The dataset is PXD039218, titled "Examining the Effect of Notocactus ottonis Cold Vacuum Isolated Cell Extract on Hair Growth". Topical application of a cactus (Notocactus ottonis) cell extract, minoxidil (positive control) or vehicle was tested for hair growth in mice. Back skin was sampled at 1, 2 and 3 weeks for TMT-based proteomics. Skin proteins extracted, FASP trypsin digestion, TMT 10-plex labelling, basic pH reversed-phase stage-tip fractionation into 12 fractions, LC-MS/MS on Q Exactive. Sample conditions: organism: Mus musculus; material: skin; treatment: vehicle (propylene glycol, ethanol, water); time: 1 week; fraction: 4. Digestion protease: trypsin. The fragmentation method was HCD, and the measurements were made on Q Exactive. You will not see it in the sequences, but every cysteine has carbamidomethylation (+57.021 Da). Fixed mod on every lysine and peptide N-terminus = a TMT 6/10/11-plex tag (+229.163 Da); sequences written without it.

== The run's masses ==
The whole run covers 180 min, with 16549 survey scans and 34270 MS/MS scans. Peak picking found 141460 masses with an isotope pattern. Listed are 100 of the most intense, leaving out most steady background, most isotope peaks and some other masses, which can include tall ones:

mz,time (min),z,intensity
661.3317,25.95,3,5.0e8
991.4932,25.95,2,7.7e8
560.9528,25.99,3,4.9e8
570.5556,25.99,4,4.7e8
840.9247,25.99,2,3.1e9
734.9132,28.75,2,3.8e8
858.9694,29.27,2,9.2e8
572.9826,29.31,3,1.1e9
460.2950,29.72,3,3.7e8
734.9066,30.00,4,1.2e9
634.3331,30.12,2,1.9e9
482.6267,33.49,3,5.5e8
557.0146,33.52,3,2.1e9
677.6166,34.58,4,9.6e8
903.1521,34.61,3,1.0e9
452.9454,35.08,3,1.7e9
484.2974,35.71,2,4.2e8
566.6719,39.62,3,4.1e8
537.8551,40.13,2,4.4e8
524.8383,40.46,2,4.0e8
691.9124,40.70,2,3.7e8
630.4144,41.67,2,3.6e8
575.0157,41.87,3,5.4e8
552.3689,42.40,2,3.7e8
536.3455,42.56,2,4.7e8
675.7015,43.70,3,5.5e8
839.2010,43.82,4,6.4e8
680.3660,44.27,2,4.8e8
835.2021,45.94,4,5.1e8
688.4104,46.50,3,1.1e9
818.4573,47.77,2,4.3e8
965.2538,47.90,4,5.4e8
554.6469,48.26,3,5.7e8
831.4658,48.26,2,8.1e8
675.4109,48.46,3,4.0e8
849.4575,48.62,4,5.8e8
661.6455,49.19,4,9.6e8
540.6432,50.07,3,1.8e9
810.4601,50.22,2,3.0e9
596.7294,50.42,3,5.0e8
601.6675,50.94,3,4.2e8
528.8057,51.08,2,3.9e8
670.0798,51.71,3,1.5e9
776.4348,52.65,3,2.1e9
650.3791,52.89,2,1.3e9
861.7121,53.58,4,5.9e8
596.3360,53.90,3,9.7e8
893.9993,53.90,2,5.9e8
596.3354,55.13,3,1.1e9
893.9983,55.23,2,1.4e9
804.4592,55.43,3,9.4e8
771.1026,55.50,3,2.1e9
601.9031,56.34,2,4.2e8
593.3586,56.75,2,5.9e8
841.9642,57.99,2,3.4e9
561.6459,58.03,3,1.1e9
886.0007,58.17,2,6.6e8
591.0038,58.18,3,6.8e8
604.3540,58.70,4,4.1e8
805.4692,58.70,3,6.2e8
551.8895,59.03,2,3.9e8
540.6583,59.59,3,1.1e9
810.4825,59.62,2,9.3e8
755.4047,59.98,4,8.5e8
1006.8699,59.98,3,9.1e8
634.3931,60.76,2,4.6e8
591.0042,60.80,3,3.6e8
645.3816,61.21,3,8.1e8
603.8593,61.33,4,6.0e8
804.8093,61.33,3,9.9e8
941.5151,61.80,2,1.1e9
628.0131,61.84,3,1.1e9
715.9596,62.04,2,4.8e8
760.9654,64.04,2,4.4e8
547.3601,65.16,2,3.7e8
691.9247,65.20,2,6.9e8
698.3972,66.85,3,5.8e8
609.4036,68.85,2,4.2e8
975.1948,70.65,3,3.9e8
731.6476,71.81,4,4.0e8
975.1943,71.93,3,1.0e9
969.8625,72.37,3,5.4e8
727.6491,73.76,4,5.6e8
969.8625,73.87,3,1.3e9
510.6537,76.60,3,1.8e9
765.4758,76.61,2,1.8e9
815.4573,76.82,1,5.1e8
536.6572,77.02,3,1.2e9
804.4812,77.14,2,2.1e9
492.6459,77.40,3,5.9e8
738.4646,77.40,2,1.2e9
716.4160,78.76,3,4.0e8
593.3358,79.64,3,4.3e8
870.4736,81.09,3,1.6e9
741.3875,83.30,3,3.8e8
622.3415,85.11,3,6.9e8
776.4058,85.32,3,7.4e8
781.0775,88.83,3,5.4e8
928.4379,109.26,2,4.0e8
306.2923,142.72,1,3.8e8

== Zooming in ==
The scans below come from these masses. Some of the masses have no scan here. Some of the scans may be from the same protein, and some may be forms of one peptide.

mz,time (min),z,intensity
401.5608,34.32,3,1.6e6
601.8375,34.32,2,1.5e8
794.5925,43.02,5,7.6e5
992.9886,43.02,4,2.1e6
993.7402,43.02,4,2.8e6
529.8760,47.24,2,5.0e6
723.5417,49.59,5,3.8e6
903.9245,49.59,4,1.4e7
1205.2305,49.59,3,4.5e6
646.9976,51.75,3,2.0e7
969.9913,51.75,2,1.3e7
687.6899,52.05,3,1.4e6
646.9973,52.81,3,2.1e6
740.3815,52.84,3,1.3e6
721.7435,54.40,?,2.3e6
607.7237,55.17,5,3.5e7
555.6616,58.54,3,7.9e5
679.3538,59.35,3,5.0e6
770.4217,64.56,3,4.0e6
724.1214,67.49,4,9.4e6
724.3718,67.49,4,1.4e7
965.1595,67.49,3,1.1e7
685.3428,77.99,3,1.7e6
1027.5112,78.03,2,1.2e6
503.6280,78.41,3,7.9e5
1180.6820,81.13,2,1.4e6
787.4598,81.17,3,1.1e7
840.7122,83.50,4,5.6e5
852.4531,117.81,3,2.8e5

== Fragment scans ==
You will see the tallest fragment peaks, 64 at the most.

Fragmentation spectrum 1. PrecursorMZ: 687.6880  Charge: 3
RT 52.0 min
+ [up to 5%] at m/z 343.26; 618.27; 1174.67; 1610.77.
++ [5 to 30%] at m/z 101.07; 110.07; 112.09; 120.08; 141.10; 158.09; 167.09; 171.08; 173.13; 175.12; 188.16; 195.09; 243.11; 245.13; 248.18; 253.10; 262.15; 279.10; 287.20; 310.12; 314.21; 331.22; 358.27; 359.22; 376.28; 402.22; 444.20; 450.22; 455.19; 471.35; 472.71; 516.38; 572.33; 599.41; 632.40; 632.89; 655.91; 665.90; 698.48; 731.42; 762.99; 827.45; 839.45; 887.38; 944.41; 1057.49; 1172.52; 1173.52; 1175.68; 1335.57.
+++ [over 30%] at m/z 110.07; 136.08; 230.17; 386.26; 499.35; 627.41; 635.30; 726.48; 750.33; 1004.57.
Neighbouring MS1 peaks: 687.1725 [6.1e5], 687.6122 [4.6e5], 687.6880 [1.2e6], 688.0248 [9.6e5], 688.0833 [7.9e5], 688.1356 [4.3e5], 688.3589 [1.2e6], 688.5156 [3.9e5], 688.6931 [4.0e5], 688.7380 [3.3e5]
Possible peptides:
1. GVIQVYDLGHDGQGMSR: 0.99
Source protein: Nuclear pore complex protein Nup155 (Nup155, Q99P88, Mus musculus)
Assignments: 101.07 Imm-Q, 110.07 Imm-H, 112.09 Imm-R-NH3, 136.08 Imm-Y, 158.09 y1-NH3, 167.09 GH-CO internal, 175.12 y1, 195.09 GH internal, 230.17 cleaved tag, 243.11 GQG internal, 245.13 y2-NH3, 253.10 HD internal, 262.15 y2, 279.10 YD internal, 287.20 b1, 310.12 GHD internal, 358.27 a2, 386.26 b2, 444.20 y8^2+, 450.22 y4, 471.35 a3, 472.71 y9^2+, 499.35 b3, 599.41 a4, 618.27 y6-NH3, 627.41 b4, 635.30 y6, 698.48 a5, 726.48 b5, 750.33 y7, 887.38 y8, 944.41 y9, 1004.57 b7, 1057.49 y10, 1172.52 y11, 1173.52 y11 13C, 1174.67 b9, 1175.68 b9 13C

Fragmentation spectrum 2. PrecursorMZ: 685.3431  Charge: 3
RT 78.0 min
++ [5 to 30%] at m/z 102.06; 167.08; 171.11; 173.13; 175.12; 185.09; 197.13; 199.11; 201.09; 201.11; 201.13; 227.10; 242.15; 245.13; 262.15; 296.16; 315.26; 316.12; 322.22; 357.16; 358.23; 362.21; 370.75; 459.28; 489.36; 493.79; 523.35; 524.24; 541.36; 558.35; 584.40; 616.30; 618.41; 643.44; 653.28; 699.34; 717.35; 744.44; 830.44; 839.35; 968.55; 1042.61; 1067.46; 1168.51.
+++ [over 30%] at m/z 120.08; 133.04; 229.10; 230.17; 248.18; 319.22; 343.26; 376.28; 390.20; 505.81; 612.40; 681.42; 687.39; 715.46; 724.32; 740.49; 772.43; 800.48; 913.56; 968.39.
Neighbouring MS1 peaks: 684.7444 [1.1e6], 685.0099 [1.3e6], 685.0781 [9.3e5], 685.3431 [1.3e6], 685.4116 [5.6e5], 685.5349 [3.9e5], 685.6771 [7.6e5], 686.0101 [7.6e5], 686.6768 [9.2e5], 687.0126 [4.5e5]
Possible peptides:
1. IPTACITVEDAEMMSR with an M+1 precursor: 0.99
Source protein: Carboxypeptidase Q (Cpq, Q9WVJ3, Mus musculus)
Assignments: 102.06 Imm-E, 133.04 Imm-C(cam), 175.12 y1, 230.17 cleaved tag, 245.13 y2-NH3, 262.15 y2, 315.26 a1, 316.12 EDA internal, 343.26 b1, 523.35 b3-H2O, 524.24 y4, 541.36 b3, 584.40 a4, 612.40 b4, 653.28 y5, 724.32 y6, 744.44 a5, 772.43 b5, 839.35 y7, 968.39 y8, 968.55 b7-H2O, 1067.46 y9, 1168.51 y10

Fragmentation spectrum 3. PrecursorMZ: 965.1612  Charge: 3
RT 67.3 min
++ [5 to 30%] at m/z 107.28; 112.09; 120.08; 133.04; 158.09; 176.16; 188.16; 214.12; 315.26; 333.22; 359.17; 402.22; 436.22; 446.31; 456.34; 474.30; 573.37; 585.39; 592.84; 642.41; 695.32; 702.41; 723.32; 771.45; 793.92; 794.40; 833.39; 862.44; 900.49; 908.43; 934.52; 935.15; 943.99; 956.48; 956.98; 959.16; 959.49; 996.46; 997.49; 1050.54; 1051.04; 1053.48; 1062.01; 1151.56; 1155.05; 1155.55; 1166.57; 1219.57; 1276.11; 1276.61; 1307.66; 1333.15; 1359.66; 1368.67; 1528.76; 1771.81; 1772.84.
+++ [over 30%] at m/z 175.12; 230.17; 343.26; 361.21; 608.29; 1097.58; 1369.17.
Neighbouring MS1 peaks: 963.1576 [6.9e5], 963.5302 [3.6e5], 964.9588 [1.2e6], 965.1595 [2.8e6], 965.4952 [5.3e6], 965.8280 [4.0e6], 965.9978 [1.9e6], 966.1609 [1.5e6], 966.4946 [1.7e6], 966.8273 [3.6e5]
Possible peptides:
1. LLEGEEQRLCEGVGSVNVCVSSSR: 0.99
Source protein: Keratin, type II cuticular Hb6 (Krt86, P97861, Mus musculus) (or a close relative)
Assignments: 112.09 Imm-R-NH3, 133.04 Imm-C(cam), 158.09 y1-NH3, 175.12 y1, 214.12 GVG internal, 230.17 cleaved tag, 315.26 a1, 343.26 b1, 436.22 y4, 456.34 b2, 585.39 b3, 592.84 b8^2+, 642.41 b4, 695.32 y6, 771.45 b5, 793.92 b11^2+, 794.40 y7, 900.49 b6, 908.43 y8, 943.99 b15^2+, 959.16 precursor-H2O^3+, 959.49 precursor-NH3^3+, 997.49 y18^2+, 1050.54 b17^2+, 1051.04 b17^2+ 13C, 1062.01 y19^2+, 1151.56 y11, 1155.05 y21^2+, 1155.55 y21^2+ 13C, 1219.57 y22^2+, 1276.11 y23^2+, 1276.61 y23^2+ 13C, 1307.66 y13

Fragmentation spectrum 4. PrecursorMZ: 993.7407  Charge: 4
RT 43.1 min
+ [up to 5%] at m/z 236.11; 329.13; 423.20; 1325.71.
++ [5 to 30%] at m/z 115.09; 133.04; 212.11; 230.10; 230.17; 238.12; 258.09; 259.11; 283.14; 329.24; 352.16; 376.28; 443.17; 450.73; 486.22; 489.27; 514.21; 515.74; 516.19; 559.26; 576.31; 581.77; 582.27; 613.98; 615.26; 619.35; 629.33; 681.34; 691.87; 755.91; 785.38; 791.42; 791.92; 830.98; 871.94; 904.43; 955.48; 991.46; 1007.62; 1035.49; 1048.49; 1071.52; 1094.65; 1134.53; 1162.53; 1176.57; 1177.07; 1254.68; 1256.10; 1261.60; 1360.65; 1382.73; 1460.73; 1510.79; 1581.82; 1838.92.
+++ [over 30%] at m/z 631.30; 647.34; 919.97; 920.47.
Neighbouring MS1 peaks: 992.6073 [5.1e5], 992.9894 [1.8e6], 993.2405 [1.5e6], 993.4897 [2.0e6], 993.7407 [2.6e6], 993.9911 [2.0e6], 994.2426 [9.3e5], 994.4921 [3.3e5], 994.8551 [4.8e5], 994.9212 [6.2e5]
Possible peptides:
1. VCSAPCSGNVVVGTPNACAPCAGAGACSGGCKK with an M+3 precursor: 0.90
2. VCSAPCSGNVVVGTPN[+0.9840]ACAPCAGAGACSGGCKK with an M+2 precursor: 0.10
Source protein: Keratin, type II cuticular Hb6 (Krt86, P97861, Mus musculus) (or a close relative)
Assignments (best match): 133.04 Imm-C(cam), 212.11 PN internal, 230.10 PC-CO internal, 230.17 cleaved tag, 258.09 PC internal, 259.11 SGN internal, 283.14 PNA internal, 329.13 APC internal, 329.24 b1, 376.28 y1, 443.17 PNAC internal, 489.27 b2, 514.21 PNACA internal, 516.19 PCSGN internal, 576.31 b3, 615.26 PCSGNV internal, 619.35 a4, 629.33 b4-H2O, 647.34 b4, 691.87 y9^2+, 755.91 y11^2+, 791.42 y12^2+, 791.92 y12^2+ 13C, 904.43 b6, 919.97 y14^2+, 920.47 y14^2+ 13C, 955.48 y15^2+, 991.46 b7, 1007.62 y5, 1035.49 y16^2+, 1048.49 b8, 1094.65 y6, 1134.53 a9, 1162.53 b9, 1176.57 y19^2+, 1177.07 y19^2+ 13C, 1254.68 y7, 1261.60 b10, 1325.71 y8, 1382.73 y9, 1510.79 y11, 1581.82 y12, 1838.92 y14

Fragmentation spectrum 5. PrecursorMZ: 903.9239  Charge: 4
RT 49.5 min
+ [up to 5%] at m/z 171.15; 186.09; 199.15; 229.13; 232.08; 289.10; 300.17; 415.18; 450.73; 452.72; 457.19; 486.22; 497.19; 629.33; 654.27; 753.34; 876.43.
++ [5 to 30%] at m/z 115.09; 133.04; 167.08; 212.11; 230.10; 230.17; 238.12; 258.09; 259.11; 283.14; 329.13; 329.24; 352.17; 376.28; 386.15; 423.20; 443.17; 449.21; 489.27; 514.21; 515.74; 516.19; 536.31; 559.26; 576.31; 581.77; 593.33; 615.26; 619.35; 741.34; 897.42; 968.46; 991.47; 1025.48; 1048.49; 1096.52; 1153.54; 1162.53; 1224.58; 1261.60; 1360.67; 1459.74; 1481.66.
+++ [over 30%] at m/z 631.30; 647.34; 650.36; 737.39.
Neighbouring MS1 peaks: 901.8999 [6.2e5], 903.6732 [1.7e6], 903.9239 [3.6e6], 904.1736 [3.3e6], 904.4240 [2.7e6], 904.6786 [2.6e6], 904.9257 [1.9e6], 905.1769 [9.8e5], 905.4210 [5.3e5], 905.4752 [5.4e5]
Possible peptides:
1. VCSAPCSGNVVVGTPNACAPCAGAGACSGGCK with an M+1 precursor: 0.95
Source protein: Keratin, type II cuticular Hb6 (Krt86, P97861, Mus musculus) (or a close relative)
Assignments: 133.04 Imm-C(cam), 171.15 VV-CO internal, 186.09 NA internal, 199.15 VV internal, 212.11 PN internal, 230.10 PC-CO internal, 230.17 cleaved tag, 232.08 AC internal, 258.09 PC internal, 259.11 SGN internal, 283.14 PNA internal, 289.10 CAG internal, 329.13 APC internal, 329.24 b1, 376.28 y1, 386.15 PCAG internal, 443.17 PNAC internal, 449.21 y6^2+, 457.19 PCAGA internal, 489.27 b2, 514.21 PNACA internal, 516.19 PCSGN internal, 536.31 y2, 576.31 b3, 593.33 y3, 615.26 PCSGNV internal, 619.35 a4, 629.33 b4-H2O, 647.34 b4, 650.36 y4, 737.39 y5, 741.34 y13^2+, 897.42 y6, 968.46 y7, 991.47 b7, 1025.48 y8, 1048.49 b8, 1096.52 y9, 1153.54 y10, 1162.53 b9, 1224.58 y11, 1261.60 b10, 1360.67 b11, 1459.74 b12, 1481.66 y13

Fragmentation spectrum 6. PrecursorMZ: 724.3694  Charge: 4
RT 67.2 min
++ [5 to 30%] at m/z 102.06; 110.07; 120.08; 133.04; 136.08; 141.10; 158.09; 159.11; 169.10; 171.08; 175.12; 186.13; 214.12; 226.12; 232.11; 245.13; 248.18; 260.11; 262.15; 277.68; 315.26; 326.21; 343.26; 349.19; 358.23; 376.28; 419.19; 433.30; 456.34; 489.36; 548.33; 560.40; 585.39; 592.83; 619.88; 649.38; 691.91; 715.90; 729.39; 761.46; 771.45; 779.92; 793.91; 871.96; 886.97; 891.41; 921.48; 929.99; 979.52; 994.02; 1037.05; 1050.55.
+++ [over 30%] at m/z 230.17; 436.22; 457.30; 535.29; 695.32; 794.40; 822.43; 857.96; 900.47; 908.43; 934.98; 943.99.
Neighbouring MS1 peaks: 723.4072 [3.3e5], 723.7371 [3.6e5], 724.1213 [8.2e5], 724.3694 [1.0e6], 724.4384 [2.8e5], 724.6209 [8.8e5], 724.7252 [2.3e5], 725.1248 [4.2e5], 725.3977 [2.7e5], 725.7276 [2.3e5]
Possible peptides:
1. LLEGEEQRLCEGVGSVNVCVSSSR with an M+1 precursor: 0.99
Source protein: Keratin, type II cuticular Hb6 (Krt86, P97861, Mus musculus) (or a close relative)
Assignments: 102.06 Imm-E, 133.04 Imm-C(cam), 158.09 y1-NH3, 175.12 y1, 186.13 VN-CO internal, 214.12 VN internal, 230.17 cleaved tag, 232.11 VC-CO internal, 245.13 y2-NH3, 260.11 VC internal, 262.15 y2, 315.26 a1, 343.26 b1, 349.19 y3, 419.19 y4-NH3, 436.22 y4, 456.34 b2, 535.29 y5, 585.39 b3, 592.83 b8^2+, 649.38 b9^2+, 695.32 y6, 729.39 b10^2+, 771.45 b5, 793.91 b11^2+, 794.40 y7, 822.43 b12^2+, 871.96 b13^2+, 891.41 y8-NH3, 900.47 b14^2+, 908.43 y8, 934.98 b15-H2O^2+, 943.99 b15^2+, 1050.55 b17^2+

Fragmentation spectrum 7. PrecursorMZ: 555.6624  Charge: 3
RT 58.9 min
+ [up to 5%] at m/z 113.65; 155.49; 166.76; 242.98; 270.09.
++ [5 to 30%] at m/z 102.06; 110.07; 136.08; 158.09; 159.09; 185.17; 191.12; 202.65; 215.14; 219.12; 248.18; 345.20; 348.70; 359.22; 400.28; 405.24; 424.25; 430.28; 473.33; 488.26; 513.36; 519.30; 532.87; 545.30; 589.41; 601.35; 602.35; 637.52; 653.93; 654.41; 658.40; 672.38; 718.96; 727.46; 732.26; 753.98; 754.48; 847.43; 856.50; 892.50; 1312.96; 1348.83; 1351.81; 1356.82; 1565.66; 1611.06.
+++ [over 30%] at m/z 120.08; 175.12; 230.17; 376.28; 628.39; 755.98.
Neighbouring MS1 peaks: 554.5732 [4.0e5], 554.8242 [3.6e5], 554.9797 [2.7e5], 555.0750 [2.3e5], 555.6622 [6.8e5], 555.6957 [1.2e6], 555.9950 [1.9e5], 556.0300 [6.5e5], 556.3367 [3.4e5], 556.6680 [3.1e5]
Possible peptides:
1. LGLDVEITTYRR: 0.99
Source protein: Keratin, type II cuticular Hb6 (Krt86, P97861, Mus musculus) (or a close relative)
Assignments: 102.06 Imm-E, 136.08 Imm-Y, 158.09 y1-NH3, 175.12 y1, 230.17 cleaved tag, 348.70 y5^2+, 400.28 b2, 405.24 y6^2+, 513.36 b3, 519.30 y8^2+, 628.39 b4, 727.46 b5, 856.50 b6

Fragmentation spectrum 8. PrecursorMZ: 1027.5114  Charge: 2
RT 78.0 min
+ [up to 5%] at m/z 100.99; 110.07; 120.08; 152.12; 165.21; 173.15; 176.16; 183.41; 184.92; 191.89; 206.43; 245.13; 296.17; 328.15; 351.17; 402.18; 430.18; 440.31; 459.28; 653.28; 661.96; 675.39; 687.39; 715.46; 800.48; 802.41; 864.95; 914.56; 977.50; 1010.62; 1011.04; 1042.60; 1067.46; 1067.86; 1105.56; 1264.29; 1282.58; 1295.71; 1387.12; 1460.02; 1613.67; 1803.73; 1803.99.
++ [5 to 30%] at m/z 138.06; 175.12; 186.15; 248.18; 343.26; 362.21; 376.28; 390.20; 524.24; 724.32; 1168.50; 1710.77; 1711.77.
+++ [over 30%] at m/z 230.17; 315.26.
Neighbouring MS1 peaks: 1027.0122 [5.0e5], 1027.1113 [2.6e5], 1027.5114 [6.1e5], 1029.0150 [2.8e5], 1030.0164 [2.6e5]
Possible peptides:
1. IPTACITVEDAEMMSR with an M+1 precursor: 0.99
Source protein: Carboxypeptidase Q (Cpq, Q9WVJ3, Mus musculus)
Assignments: 175.12 y1, 230.17 cleaved tag, 245.13 y2-NH3, 315.26 a1, 343.26 b1, 430.18 PTAC internal, 440.31 b2, 524.24 y4, 653.28 y5, 724.32 y6, 1067.46 y9, 1168.50 y10, 1710.77 y15, 1711.77 y15 13C

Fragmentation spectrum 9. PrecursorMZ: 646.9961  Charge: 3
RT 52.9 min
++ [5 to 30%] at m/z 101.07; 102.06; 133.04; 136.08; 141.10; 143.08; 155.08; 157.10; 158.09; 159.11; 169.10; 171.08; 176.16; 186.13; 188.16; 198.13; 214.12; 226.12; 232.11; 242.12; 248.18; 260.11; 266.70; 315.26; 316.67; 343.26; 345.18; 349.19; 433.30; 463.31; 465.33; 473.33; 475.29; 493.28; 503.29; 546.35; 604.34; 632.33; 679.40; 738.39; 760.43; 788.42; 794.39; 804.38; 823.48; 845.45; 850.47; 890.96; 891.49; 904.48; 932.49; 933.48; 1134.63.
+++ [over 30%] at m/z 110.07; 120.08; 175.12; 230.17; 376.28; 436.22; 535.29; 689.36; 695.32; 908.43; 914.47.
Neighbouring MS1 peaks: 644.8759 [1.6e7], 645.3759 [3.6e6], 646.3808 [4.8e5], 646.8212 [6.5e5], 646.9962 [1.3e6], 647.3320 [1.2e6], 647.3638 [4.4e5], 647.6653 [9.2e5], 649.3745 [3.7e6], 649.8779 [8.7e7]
Compared with scan 3, this peptide measures about 954.50 Da lighter. Shared peaks include that scan's b1, y1, y4, y6, y7 and y8.
Possible peptides:
1. LCEGVGSVNVCVSSSR: 0.99
Source protein: Keratin, type II cuticular Hb6 (Krt86, P97861, Mus musculus) (or a close relative)
Assignments: 102.06 Imm-E, 133.04 Imm-C(cam), 157.10 GV internal, 158.09 y1-NH3, 175.12 y1, 186.13 VN-CO internal, 214.12 VN internal, 230.17 cleaved tag, 232.11 VC-CO internal, 260.11 VC internal, 315.26 a1, 343.26 b1, 349.19 y3, 436.22 y4, 475.29 a2, 503.29 b2, 535.29 y5, 604.34 a3, 632.33 b3, 689.36 b4, 695.32 y6, 760.43 a5, 788.42 b5, 794.39 y7, 845.45 b6, 904.48 a7, 908.43 y8, 914.47 b7-H2O, 932.49 b7

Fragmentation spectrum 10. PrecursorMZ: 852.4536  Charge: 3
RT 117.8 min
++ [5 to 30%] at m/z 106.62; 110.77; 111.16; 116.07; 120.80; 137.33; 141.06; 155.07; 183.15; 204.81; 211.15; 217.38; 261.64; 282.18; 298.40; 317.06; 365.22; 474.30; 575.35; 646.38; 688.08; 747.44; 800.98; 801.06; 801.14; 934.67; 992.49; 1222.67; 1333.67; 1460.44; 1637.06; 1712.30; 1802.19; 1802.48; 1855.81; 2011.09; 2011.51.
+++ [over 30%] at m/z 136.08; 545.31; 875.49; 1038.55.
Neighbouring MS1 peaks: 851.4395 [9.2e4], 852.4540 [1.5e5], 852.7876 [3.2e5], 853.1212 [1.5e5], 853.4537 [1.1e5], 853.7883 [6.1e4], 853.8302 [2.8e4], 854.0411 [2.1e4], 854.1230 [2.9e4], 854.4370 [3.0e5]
Possible peptides:
1. MLTATQYIAPLMANFDPSVSR: 0.90
Source protein: Plexin domain-containing protein 2 (Plxdc2, Q9DC11, Mus musculus)
Assignments: 136.08 Imm-Y, 183.15 PL-CO internal, 211.15 PL internal, 282.18 IAP internal, 474.30 b2, 545.31 y5, 575.35 b3, 646.38 b4, 747.44 b5, 875.49 b6, 992.49 y9, 1038.55 b7, 1222.67 b9, 1333.67 y12

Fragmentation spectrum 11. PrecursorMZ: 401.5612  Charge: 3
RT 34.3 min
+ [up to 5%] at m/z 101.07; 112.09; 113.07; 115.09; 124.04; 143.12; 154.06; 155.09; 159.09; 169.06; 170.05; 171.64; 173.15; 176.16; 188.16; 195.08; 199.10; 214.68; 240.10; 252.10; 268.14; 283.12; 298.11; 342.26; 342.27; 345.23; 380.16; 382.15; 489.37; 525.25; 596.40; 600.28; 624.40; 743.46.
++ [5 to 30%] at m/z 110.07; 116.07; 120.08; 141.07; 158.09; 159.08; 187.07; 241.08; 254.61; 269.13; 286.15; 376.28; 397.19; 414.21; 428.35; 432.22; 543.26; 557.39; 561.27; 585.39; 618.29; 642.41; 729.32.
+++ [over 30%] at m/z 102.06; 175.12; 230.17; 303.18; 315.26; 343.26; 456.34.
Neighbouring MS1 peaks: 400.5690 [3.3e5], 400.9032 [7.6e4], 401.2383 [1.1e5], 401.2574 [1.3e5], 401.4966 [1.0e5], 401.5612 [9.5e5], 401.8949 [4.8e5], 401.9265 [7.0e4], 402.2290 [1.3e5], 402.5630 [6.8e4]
Compared with scan 3, the neutral mass is about 1690.80 Da lighter. The peaks in common include that scan's b1, b2, b3, b4 and y1.
Possible peptides:
1. LLEGEEQR: 0.99
Source protein: Keratin, type II cuticular Hb6 (Krt86, P97861, Mus musculus) (or a close relative)
Assignments: 101.07 Imm-Q, 102.06 Imm-E, 112.09 Imm-R-NH3, 158.09 y1-NH3, 159.08 EG-CO internal, 169.06 EG-H2O internal, 175.12 y1, 187.07 EG internal, 230.17 cleaved tag, 286.15 y2-NH3, 303.18 y2, 315.26 a1, 343.26 b1, 414.21 y3-H2O, 428.35 a2, 432.22 y3, 456.34 b2, 543.26 y4-H2O, 557.39 a3, 561.27 y4, 585.39 b3, 600.28 y5-H2O, 618.29 y5, 624.40 b4-H2O, 642.41 b4, 729.32 y6-H2O

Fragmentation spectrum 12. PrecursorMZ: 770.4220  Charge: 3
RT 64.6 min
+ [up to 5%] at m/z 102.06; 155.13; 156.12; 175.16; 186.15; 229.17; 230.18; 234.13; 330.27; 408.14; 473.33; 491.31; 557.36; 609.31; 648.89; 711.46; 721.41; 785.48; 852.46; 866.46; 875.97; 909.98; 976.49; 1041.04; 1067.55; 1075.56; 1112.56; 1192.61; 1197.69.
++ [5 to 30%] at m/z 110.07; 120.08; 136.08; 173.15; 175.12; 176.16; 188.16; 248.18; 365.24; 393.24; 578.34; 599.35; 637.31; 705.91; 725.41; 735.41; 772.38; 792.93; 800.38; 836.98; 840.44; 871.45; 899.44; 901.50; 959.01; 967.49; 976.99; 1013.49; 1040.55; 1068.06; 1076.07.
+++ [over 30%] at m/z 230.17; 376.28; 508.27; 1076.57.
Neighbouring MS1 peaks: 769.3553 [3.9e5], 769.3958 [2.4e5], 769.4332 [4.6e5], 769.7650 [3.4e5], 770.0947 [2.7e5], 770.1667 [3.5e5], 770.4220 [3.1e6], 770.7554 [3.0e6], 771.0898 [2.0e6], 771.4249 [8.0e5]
Possible peptides:
1. YDEYVNVKDFSDK: 0.99
Source protein: Programmed cell death 6-interacting protein (Pdcd6ip, Q9WU78, Mus musculus)
Assignments: 102.06 Imm-E, 120.08 Imm-F, 136.08 Imm-Y, 230.17 cleaved tag, 365.24 a1, 376.28 y1, 393.24 b1, 408.14 DEY internal, 491.31 y2, 508.27 b2, 578.34 y3, 599.35 y6^2+, 609.31 a3, 637.31 b3, 648.89 y7^2+, 705.91 y8^2+, 725.41 y4, 735.41 b8^2+, 772.38 a4, 792.93 b9^2+, 800.38 b4, 836.98 y10^2+, 840.44 y5, 866.46 b10^2+, 871.45 a5, 899.44 b5, 901.50 y11^2+, 909.98 b11^2+, 959.01 y12^2+, 967.49 b12^2+, 1013.49 b6, 1112.56 b7, 1197.69 y6

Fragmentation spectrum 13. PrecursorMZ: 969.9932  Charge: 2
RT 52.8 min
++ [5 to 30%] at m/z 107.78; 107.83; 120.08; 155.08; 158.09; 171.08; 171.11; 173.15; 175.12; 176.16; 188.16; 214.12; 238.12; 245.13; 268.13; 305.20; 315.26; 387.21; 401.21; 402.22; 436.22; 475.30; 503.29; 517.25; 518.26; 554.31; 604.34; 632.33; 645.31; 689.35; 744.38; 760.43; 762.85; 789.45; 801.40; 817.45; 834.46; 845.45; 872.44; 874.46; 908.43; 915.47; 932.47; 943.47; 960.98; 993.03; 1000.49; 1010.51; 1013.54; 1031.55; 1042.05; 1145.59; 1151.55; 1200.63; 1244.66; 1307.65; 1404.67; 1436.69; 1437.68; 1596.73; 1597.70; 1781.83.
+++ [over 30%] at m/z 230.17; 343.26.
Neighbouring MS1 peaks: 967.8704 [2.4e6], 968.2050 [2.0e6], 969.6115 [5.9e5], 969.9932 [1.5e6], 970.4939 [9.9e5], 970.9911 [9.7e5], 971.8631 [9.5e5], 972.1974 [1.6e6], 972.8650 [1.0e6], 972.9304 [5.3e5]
Same neutral mass as scan 9, in a different charge state and at about the same time. The peaks in common include scan 9's b2, b3, b4, b6, b7, y1, y4 and y8.
Possible peptides:
1. LCEGVGSVNVCVSSSR: 0.99
Source protein: Keratin, type II cuticular Hb6 (Krt86, P97861, Mus musculus) (or a close relative)
Assignments: 158.09 y1-NH3, 175.12 y1, 214.12 VN internal, 230.17 cleaved tag, 245.13 y2-NH3, 315.26 a1, 343.26 b1, 436.22 y4, 475.30 a2, 503.29 b2, 518.26 y5-NH3, 604.34 a3, 632.33 b3, 689.35 b4, 817.45 a6, 845.45 b6, 908.43 y8, 932.47 b7, 960.98 precursor-H2O^2+, 1013.54 b8-H2O, 1031.55 b8, 1145.59 b9, 1151.55 y11, 1244.66 b10, 1307.65 y13, 1436.69 y14, 1596.73 y15

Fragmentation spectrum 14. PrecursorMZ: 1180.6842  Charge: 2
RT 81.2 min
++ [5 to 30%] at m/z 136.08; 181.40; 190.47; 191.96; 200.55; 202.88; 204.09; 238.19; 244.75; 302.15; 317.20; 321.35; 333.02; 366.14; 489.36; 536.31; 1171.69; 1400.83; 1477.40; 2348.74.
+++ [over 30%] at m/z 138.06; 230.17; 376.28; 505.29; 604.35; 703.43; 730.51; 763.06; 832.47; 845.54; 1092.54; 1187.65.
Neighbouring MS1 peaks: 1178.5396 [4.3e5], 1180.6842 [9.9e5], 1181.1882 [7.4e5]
Possible peptides:
1. STSVVEQGGIQTVDQLIK: 0.99
Source protein: Programmed cell death 6-interacting protein (Pdcd6ip, Q9WU78, Mus musculus)
Assignments: 230.17 cleaved tag, 317.20 b1, 376.28 y1, 489.36 y2, 505.29 b3, 604.35 b4, 703.43 b5, 730.51 y4, 832.47 b6, 845.54 y5, 1171.69 precursor-H2O^2+, 1187.65 b10, 1400.83 y11

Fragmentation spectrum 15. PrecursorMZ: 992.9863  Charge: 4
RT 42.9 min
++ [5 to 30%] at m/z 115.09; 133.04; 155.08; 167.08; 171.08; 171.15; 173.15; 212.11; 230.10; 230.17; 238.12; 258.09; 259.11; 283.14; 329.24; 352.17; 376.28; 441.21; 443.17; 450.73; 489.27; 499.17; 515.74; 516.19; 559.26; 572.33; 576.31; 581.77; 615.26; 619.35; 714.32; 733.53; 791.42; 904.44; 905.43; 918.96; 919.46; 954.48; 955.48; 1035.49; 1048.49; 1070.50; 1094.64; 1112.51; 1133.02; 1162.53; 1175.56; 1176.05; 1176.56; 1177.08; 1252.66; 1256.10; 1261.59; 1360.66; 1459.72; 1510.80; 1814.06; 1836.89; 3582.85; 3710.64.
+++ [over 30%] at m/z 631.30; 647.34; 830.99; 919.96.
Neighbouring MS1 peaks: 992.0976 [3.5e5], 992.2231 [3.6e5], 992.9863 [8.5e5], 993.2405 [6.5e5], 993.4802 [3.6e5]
Possible peptides:
1. VCSAPCSGNVVVGTPNACAPCAGAGACSGGCKK: 0.99
Source protein: Keratin, type II cuticular Hb6 (Krt86, P97861, Mus musculus) (or a close relative)
Assignments: 133.04 Imm-C(cam), 230.17 cleaved tag, 259.11 SGN internal, 283.14 PNA internal, 329.24 b1, 376.28 y1, 443.17 PNAC internal, 489.27 b2, 516.19 PCSGN internal, 576.31 b3, 615.26 PCSGNV internal, 647.34 b4, 733.53 y2, 791.42 y12^2+, 904.44 b6, 919.96 y14^2+, 955.48 y15^2+, 1035.49 y16^2+, 1048.49 b8, 1094.64 y6, 1162.53 b9, 1176.56 y19^2+, 1261.59 b10, 1360.66 b11, 1459.72 b12, 1510.80 y11

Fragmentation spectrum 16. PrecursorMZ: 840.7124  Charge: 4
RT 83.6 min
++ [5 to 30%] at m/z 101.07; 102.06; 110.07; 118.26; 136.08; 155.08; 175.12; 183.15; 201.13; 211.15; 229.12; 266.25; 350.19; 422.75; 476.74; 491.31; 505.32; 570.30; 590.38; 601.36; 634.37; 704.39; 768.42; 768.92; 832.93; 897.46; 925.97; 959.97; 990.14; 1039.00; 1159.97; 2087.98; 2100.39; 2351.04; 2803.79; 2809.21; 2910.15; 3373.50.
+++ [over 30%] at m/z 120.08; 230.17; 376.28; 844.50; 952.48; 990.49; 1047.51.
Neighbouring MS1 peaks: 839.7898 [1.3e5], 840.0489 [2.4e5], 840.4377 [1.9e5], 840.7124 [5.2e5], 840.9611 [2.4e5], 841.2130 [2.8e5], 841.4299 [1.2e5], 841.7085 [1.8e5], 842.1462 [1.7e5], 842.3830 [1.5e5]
Possible peptides:
1. FTQVDDNKEEEGENPLLVPLEEK: 0.90
Source protein: pre-rRNA 2'-O-ribose RNA methyltransferase FTSJ3 (Ftsj3, Q9DBE9, Mus musculus)
Assignments: 101.07 Imm-Q, 102.06 Imm-E, 120.08 Imm-F, 183.15 PL-CO internal, 211.15 PL internal, 230.17 cleaved tag, 376.28 y1, 422.75 y5^2+, 505.32 y2, 601.36 NKE internal, 634.37 y3, 768.42 b9^2+, 768.92 b9^2+ 13C, 832.93 b10^2+, 844.50 y5, 897.46 b11^2+, 925.97 b12^2+, 990.49 b13^2+, 1039.00 b14-NH3^2+, 1047.51 b14^2+

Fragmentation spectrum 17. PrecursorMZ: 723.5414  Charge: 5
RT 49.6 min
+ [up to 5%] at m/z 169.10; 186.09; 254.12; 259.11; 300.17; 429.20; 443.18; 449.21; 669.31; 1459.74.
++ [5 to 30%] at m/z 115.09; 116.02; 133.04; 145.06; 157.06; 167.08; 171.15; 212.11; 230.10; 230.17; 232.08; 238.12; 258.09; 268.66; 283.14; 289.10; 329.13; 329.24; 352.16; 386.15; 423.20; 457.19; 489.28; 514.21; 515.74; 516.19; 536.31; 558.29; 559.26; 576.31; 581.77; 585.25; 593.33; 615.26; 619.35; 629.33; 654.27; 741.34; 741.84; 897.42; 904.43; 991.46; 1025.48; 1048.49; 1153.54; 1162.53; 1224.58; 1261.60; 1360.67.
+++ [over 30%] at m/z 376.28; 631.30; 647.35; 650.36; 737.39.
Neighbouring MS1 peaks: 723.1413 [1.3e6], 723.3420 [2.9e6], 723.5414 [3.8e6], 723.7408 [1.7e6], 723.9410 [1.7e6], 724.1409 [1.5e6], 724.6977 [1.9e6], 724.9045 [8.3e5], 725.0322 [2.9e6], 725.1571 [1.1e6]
Possible peptides:
1. VCSAPCSGNVVVGTPNACAPCAGAGACSGGCK with an M+2 precursor: 0.98
Source protein: Keratin, type II cuticular Hb6 (Krt86, P97861, Mus musculus) (or a close relative)
Assignments: 133.04 Imm-C(cam), 145.06 SG internal, 169.10 AP internal, 186.09 NA internal, 212.11 PN internal, 230.10 PC-CO internal, 230.17 cleaved tag, 232.08 AC internal, 258.09 PC internal, 259.11 SGN internal, 268.66 y2^2+, 283.14 PNA internal, 289.10 CAG internal, 329.13 APC internal, 329.24 b1, 376.28 y1, 386.15 PCAG internal, 443.18 PNAC internal, 449.21 y6^2+, 457.19 PCAGA internal, 489.28 b2, 514.21 PNACA internal, 516.19 PCSGN internal, 536.31 y2, 558.29 b3-H2O, 576.31 b3, 593.33 y3, 615.26 PCSGNV internal, 619.35 a4, 629.33 b4-H2O, 647.35 b4, 650.36 y4, 737.39 y5, 741.34 y13^2+, 741.84 y13^2+ 13C, 897.42 y6, 904.43 b6, 991.46 b7, 1025.48 y8, 1048.49 b8, 1153.54 y10, 1162.53 b9, 1224.58 y11, 1261.60 b10, 1360.67 b11, 1459.74 b12

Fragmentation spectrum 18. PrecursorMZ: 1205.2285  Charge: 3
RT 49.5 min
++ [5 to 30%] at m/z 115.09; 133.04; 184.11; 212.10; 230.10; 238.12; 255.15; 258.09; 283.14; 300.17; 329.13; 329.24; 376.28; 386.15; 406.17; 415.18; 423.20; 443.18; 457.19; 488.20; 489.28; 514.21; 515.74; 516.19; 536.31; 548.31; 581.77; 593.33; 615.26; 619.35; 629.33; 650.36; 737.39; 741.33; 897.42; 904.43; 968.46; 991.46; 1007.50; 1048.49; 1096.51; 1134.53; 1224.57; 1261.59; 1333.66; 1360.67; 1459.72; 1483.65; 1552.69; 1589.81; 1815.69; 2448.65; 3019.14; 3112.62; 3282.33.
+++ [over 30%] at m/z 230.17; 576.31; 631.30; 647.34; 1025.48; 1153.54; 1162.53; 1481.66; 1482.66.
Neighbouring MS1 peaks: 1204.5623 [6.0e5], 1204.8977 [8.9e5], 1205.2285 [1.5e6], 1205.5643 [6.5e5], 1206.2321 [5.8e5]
Possible peptides:
1. VCSAPCSGNVVVGTPNACAPCAGAGACSGGCK with an M+2 precursor: 0.85
2. VCSAPCSGNVVVGTPN[+0.9840]ACAPCAGAGACSGGCK with an M+1 precursor: 0.15
Source protein: Keratin, type II cuticular Hb6 (Krt86, P97861, Mus musculus) (or a close relative)
Assignments (best match): 133.04 Imm-C(cam), 184.11 PN-CO internal, 212.10 PN internal, 230.10 PC-CO internal, 230.17 cleaved tag, 258.09 PC internal, 283.14 PNA internal, 329.13 APC internal, 329.24 b1, 376.28 y1, 386.15 PCAG internal, 443.18 PNAC internal, 457.19 PCAGA internal, 489.28 b2, 514.21 PNACA internal, 516.19 PCSGN internal, 536.31 y2, 548.31 a3, 576.31 b3, 593.33 y3, 615.26 PCSGNV internal, 619.35 a4, 629.33 b4-H2O, 647.34 b4, 650.36 y4, 737.39 y5, 741.33 y13^2+, 897.42 y6, 904.43 b6, 968.46 y7, 991.46 b7, 1025.48 y8, 1048.49 b8, 1096.51 y9, 1134.53 a9, 1153.54 y10, 1162.53 b9, 1224.57 y11, 1261.59 b10, 1360.67 b11, 1459.72 b12, 1481.66 y13, 1482.66 y13 13C, 1552.69 y14

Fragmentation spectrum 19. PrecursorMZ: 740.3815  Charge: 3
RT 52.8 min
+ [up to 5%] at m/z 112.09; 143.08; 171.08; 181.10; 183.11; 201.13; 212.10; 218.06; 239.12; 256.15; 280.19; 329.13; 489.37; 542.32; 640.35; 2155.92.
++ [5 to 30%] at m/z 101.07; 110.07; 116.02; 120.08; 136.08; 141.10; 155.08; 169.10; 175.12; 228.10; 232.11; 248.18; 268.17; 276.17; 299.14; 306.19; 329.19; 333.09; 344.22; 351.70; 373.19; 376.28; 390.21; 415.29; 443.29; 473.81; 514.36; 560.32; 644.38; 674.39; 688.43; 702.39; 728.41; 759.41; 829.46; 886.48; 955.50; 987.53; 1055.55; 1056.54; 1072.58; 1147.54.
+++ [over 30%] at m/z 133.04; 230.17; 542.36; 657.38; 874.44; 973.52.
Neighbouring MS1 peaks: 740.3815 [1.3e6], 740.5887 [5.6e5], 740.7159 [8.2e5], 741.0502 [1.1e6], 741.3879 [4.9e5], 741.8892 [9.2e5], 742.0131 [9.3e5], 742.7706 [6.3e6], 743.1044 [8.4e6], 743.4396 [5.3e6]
Possible peptides:
1. GGVVCGDLCVSGTAPAVNTR: 0.99
Source protein: Keratin, type II cuticular Hb6 (Krt86, P97861, Mus musculus) (or a close relative)
Assignments: 112.09 Imm-R-NH3, 133.04 Imm-C(cam), 141.10 AP-CO internal, 169.10 AP internal, 175.12 y1, 218.06 CG internal, 230.17 cleaved tag, 268.17 PAV internal, 276.17 y2, 329.19 y6^2+, 333.09 CGD internal, 344.22 b2, 373.19 y3-NH3, 390.21 y3, 415.29 a3, 443.29 b3, 514.36 a4, 542.36 b4, 560.32 y5, 640.35 y6-NH3, 657.38 y6, 674.39 a5, 702.39 b5, 728.41 y7, 759.41 b6, 829.46 y8, 874.44 b7, 886.48 y9, 955.50 y10-H2O, 973.52 y10, 987.53 b8, 1055.55 y11-NH3, 1072.58 y11

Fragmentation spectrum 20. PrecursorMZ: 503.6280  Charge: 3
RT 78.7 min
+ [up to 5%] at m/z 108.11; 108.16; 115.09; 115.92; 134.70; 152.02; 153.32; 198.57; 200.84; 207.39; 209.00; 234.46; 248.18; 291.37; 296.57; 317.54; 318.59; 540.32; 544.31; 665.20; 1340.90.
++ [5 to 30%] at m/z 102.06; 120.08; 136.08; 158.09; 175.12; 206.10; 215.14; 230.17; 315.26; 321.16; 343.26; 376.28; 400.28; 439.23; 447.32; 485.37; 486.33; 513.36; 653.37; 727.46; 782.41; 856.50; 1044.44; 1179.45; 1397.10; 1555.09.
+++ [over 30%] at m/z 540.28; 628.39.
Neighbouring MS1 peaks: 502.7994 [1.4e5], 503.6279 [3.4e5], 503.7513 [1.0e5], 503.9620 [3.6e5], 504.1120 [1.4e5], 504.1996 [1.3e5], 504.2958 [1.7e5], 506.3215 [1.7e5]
Relative to scan 7, this peptide measures about 156.10 Da lighter. Shared peaks include that scan's b2, b3, b4, b5, b6 and y1.
Possible peptides:
1. LGLDVEITTYR: 0.99
Source protein: Keratin, type II cuticular Hb6 (Krt86, P97861, Mus musculus) (or a close relative)
Assignments: 102.06 Imm-E, 136.08 Imm-Y, 158.09 y1-NH3, 175.12 y1, 215.14 IT internal, 230.17 cleaved tag, 315.26 a1, 321.16 y2-NH3, 343.26 b1, 400.28 b2, 439.23 y3, 485.37 a3, 513.36 b3, 540.28 y4, 628.39 b4, 653.37 y5, 727.46 b5, 782.41 y6, 856.50 b6

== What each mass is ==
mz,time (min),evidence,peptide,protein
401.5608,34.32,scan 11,LLEGEEQR,Krt86 (or a close relative)
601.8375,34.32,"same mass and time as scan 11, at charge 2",LLEGEEQR,Krt86 (or a close relative)
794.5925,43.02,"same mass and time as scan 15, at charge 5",VCSAPCSGNVVVGTPNACAPCAGAGACSGGCKK,Krt86 (or a close relative)
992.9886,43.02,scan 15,VCSAPCSGNVVVGTPNACAPCAGAGACSGGCKK,Krt86 (or a close relative)
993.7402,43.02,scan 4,VCSAPCSGNVVVGTPNACAPCAGAGACSGGCKK with an M+3 precursor,Krt86 (or a close relative)
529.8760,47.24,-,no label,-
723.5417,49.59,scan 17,VCSAPCSGNVVVGTPNACAPCAGAGACSGGCK with an M+2 precursor,Krt86 (or a close relative)
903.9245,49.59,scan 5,VCSAPCSGNVVVGTPNACAPCAGAGACSGGCK with an M+1 precursor,Krt86 (or a close relative)
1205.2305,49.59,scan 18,VCSAPCSGNVVVGTPNACAPCAGAGACSGGCK with an M+2 precursor,Krt86 (or a close relative)
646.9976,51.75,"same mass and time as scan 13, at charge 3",LCEGVGSVNVCVSSSR,Krt86 (or a close relative)
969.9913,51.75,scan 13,LCEGVGSVNVCVSSSR,Krt86 (or a close relative)
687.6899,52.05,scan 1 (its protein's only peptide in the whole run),GVIQVYDLGHDGQGMSR,Nup155 (rests on one peptide)
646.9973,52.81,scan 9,LCEGVGSVNVCVSSSR,Krt86 (or a close relative)
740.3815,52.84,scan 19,GGVVCGDLCVSGTAPAVNTR,Krt86 (or a close relative)
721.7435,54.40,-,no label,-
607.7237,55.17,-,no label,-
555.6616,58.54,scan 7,LGLDVEITTYRR,Krt86 (or a close relative)
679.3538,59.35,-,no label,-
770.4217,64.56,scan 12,YDEYVNVKDFSDK,Pdcd6ip
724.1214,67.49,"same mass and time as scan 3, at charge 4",LLEGEEQRLCEGVGSVNVCVSSSR,Krt86 (or a close relative)
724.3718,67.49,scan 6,LLEGEEQRLCEGVGSVNVCVSSSR with an M+1 precursor,Krt86 (or a close relative)
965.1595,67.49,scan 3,LLEGEEQRLCEGVGSVNVCVSSSR,Krt86 (or a close relative)
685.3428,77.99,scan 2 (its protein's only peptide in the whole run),IPTACITVEDAEMMSR with an M+1 precursor,Cpq (rests on one peptide)
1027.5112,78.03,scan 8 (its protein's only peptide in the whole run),IPTACITVEDAEMMSR with an M+1 precursor,Cpq (rests on one peptide)
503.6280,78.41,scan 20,LGLDVEITTYR,Krt86 (or a close relative)
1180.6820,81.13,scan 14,STSVVEQGGIQTVDQLIK,Pdcd6ip
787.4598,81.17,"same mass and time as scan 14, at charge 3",STSVVEQGGIQTVDQLIK,Pdcd6ip
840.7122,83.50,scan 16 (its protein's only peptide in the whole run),FTQVDDNKEEEGENPLLVPLEEK,Ftsj3 (rests on one peptide)
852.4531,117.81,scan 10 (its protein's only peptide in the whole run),MLTATQYIAPLMANFDPSVSR,Plxdc2 (rests on one peptide)

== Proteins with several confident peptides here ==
- Scans 3, 4, 5, 6, 7, 9, 11, 13, 15, 17, 18, 19 and 20: 8 peptides of Keratin, type II cuticular Hb6 (Krt86, P97861, Mus musculus). These scans cover residues 397-485 of its 486 residues. 5 of the peptides could also come from a close relative.
- Scans 12 and 14: 2 peptides of Programmed cell death 6-interacting protein (Pdcd6ip, Q9WU78, Mus musculus). These scans cover residues 291-303 and 421-438 of its 869 residues.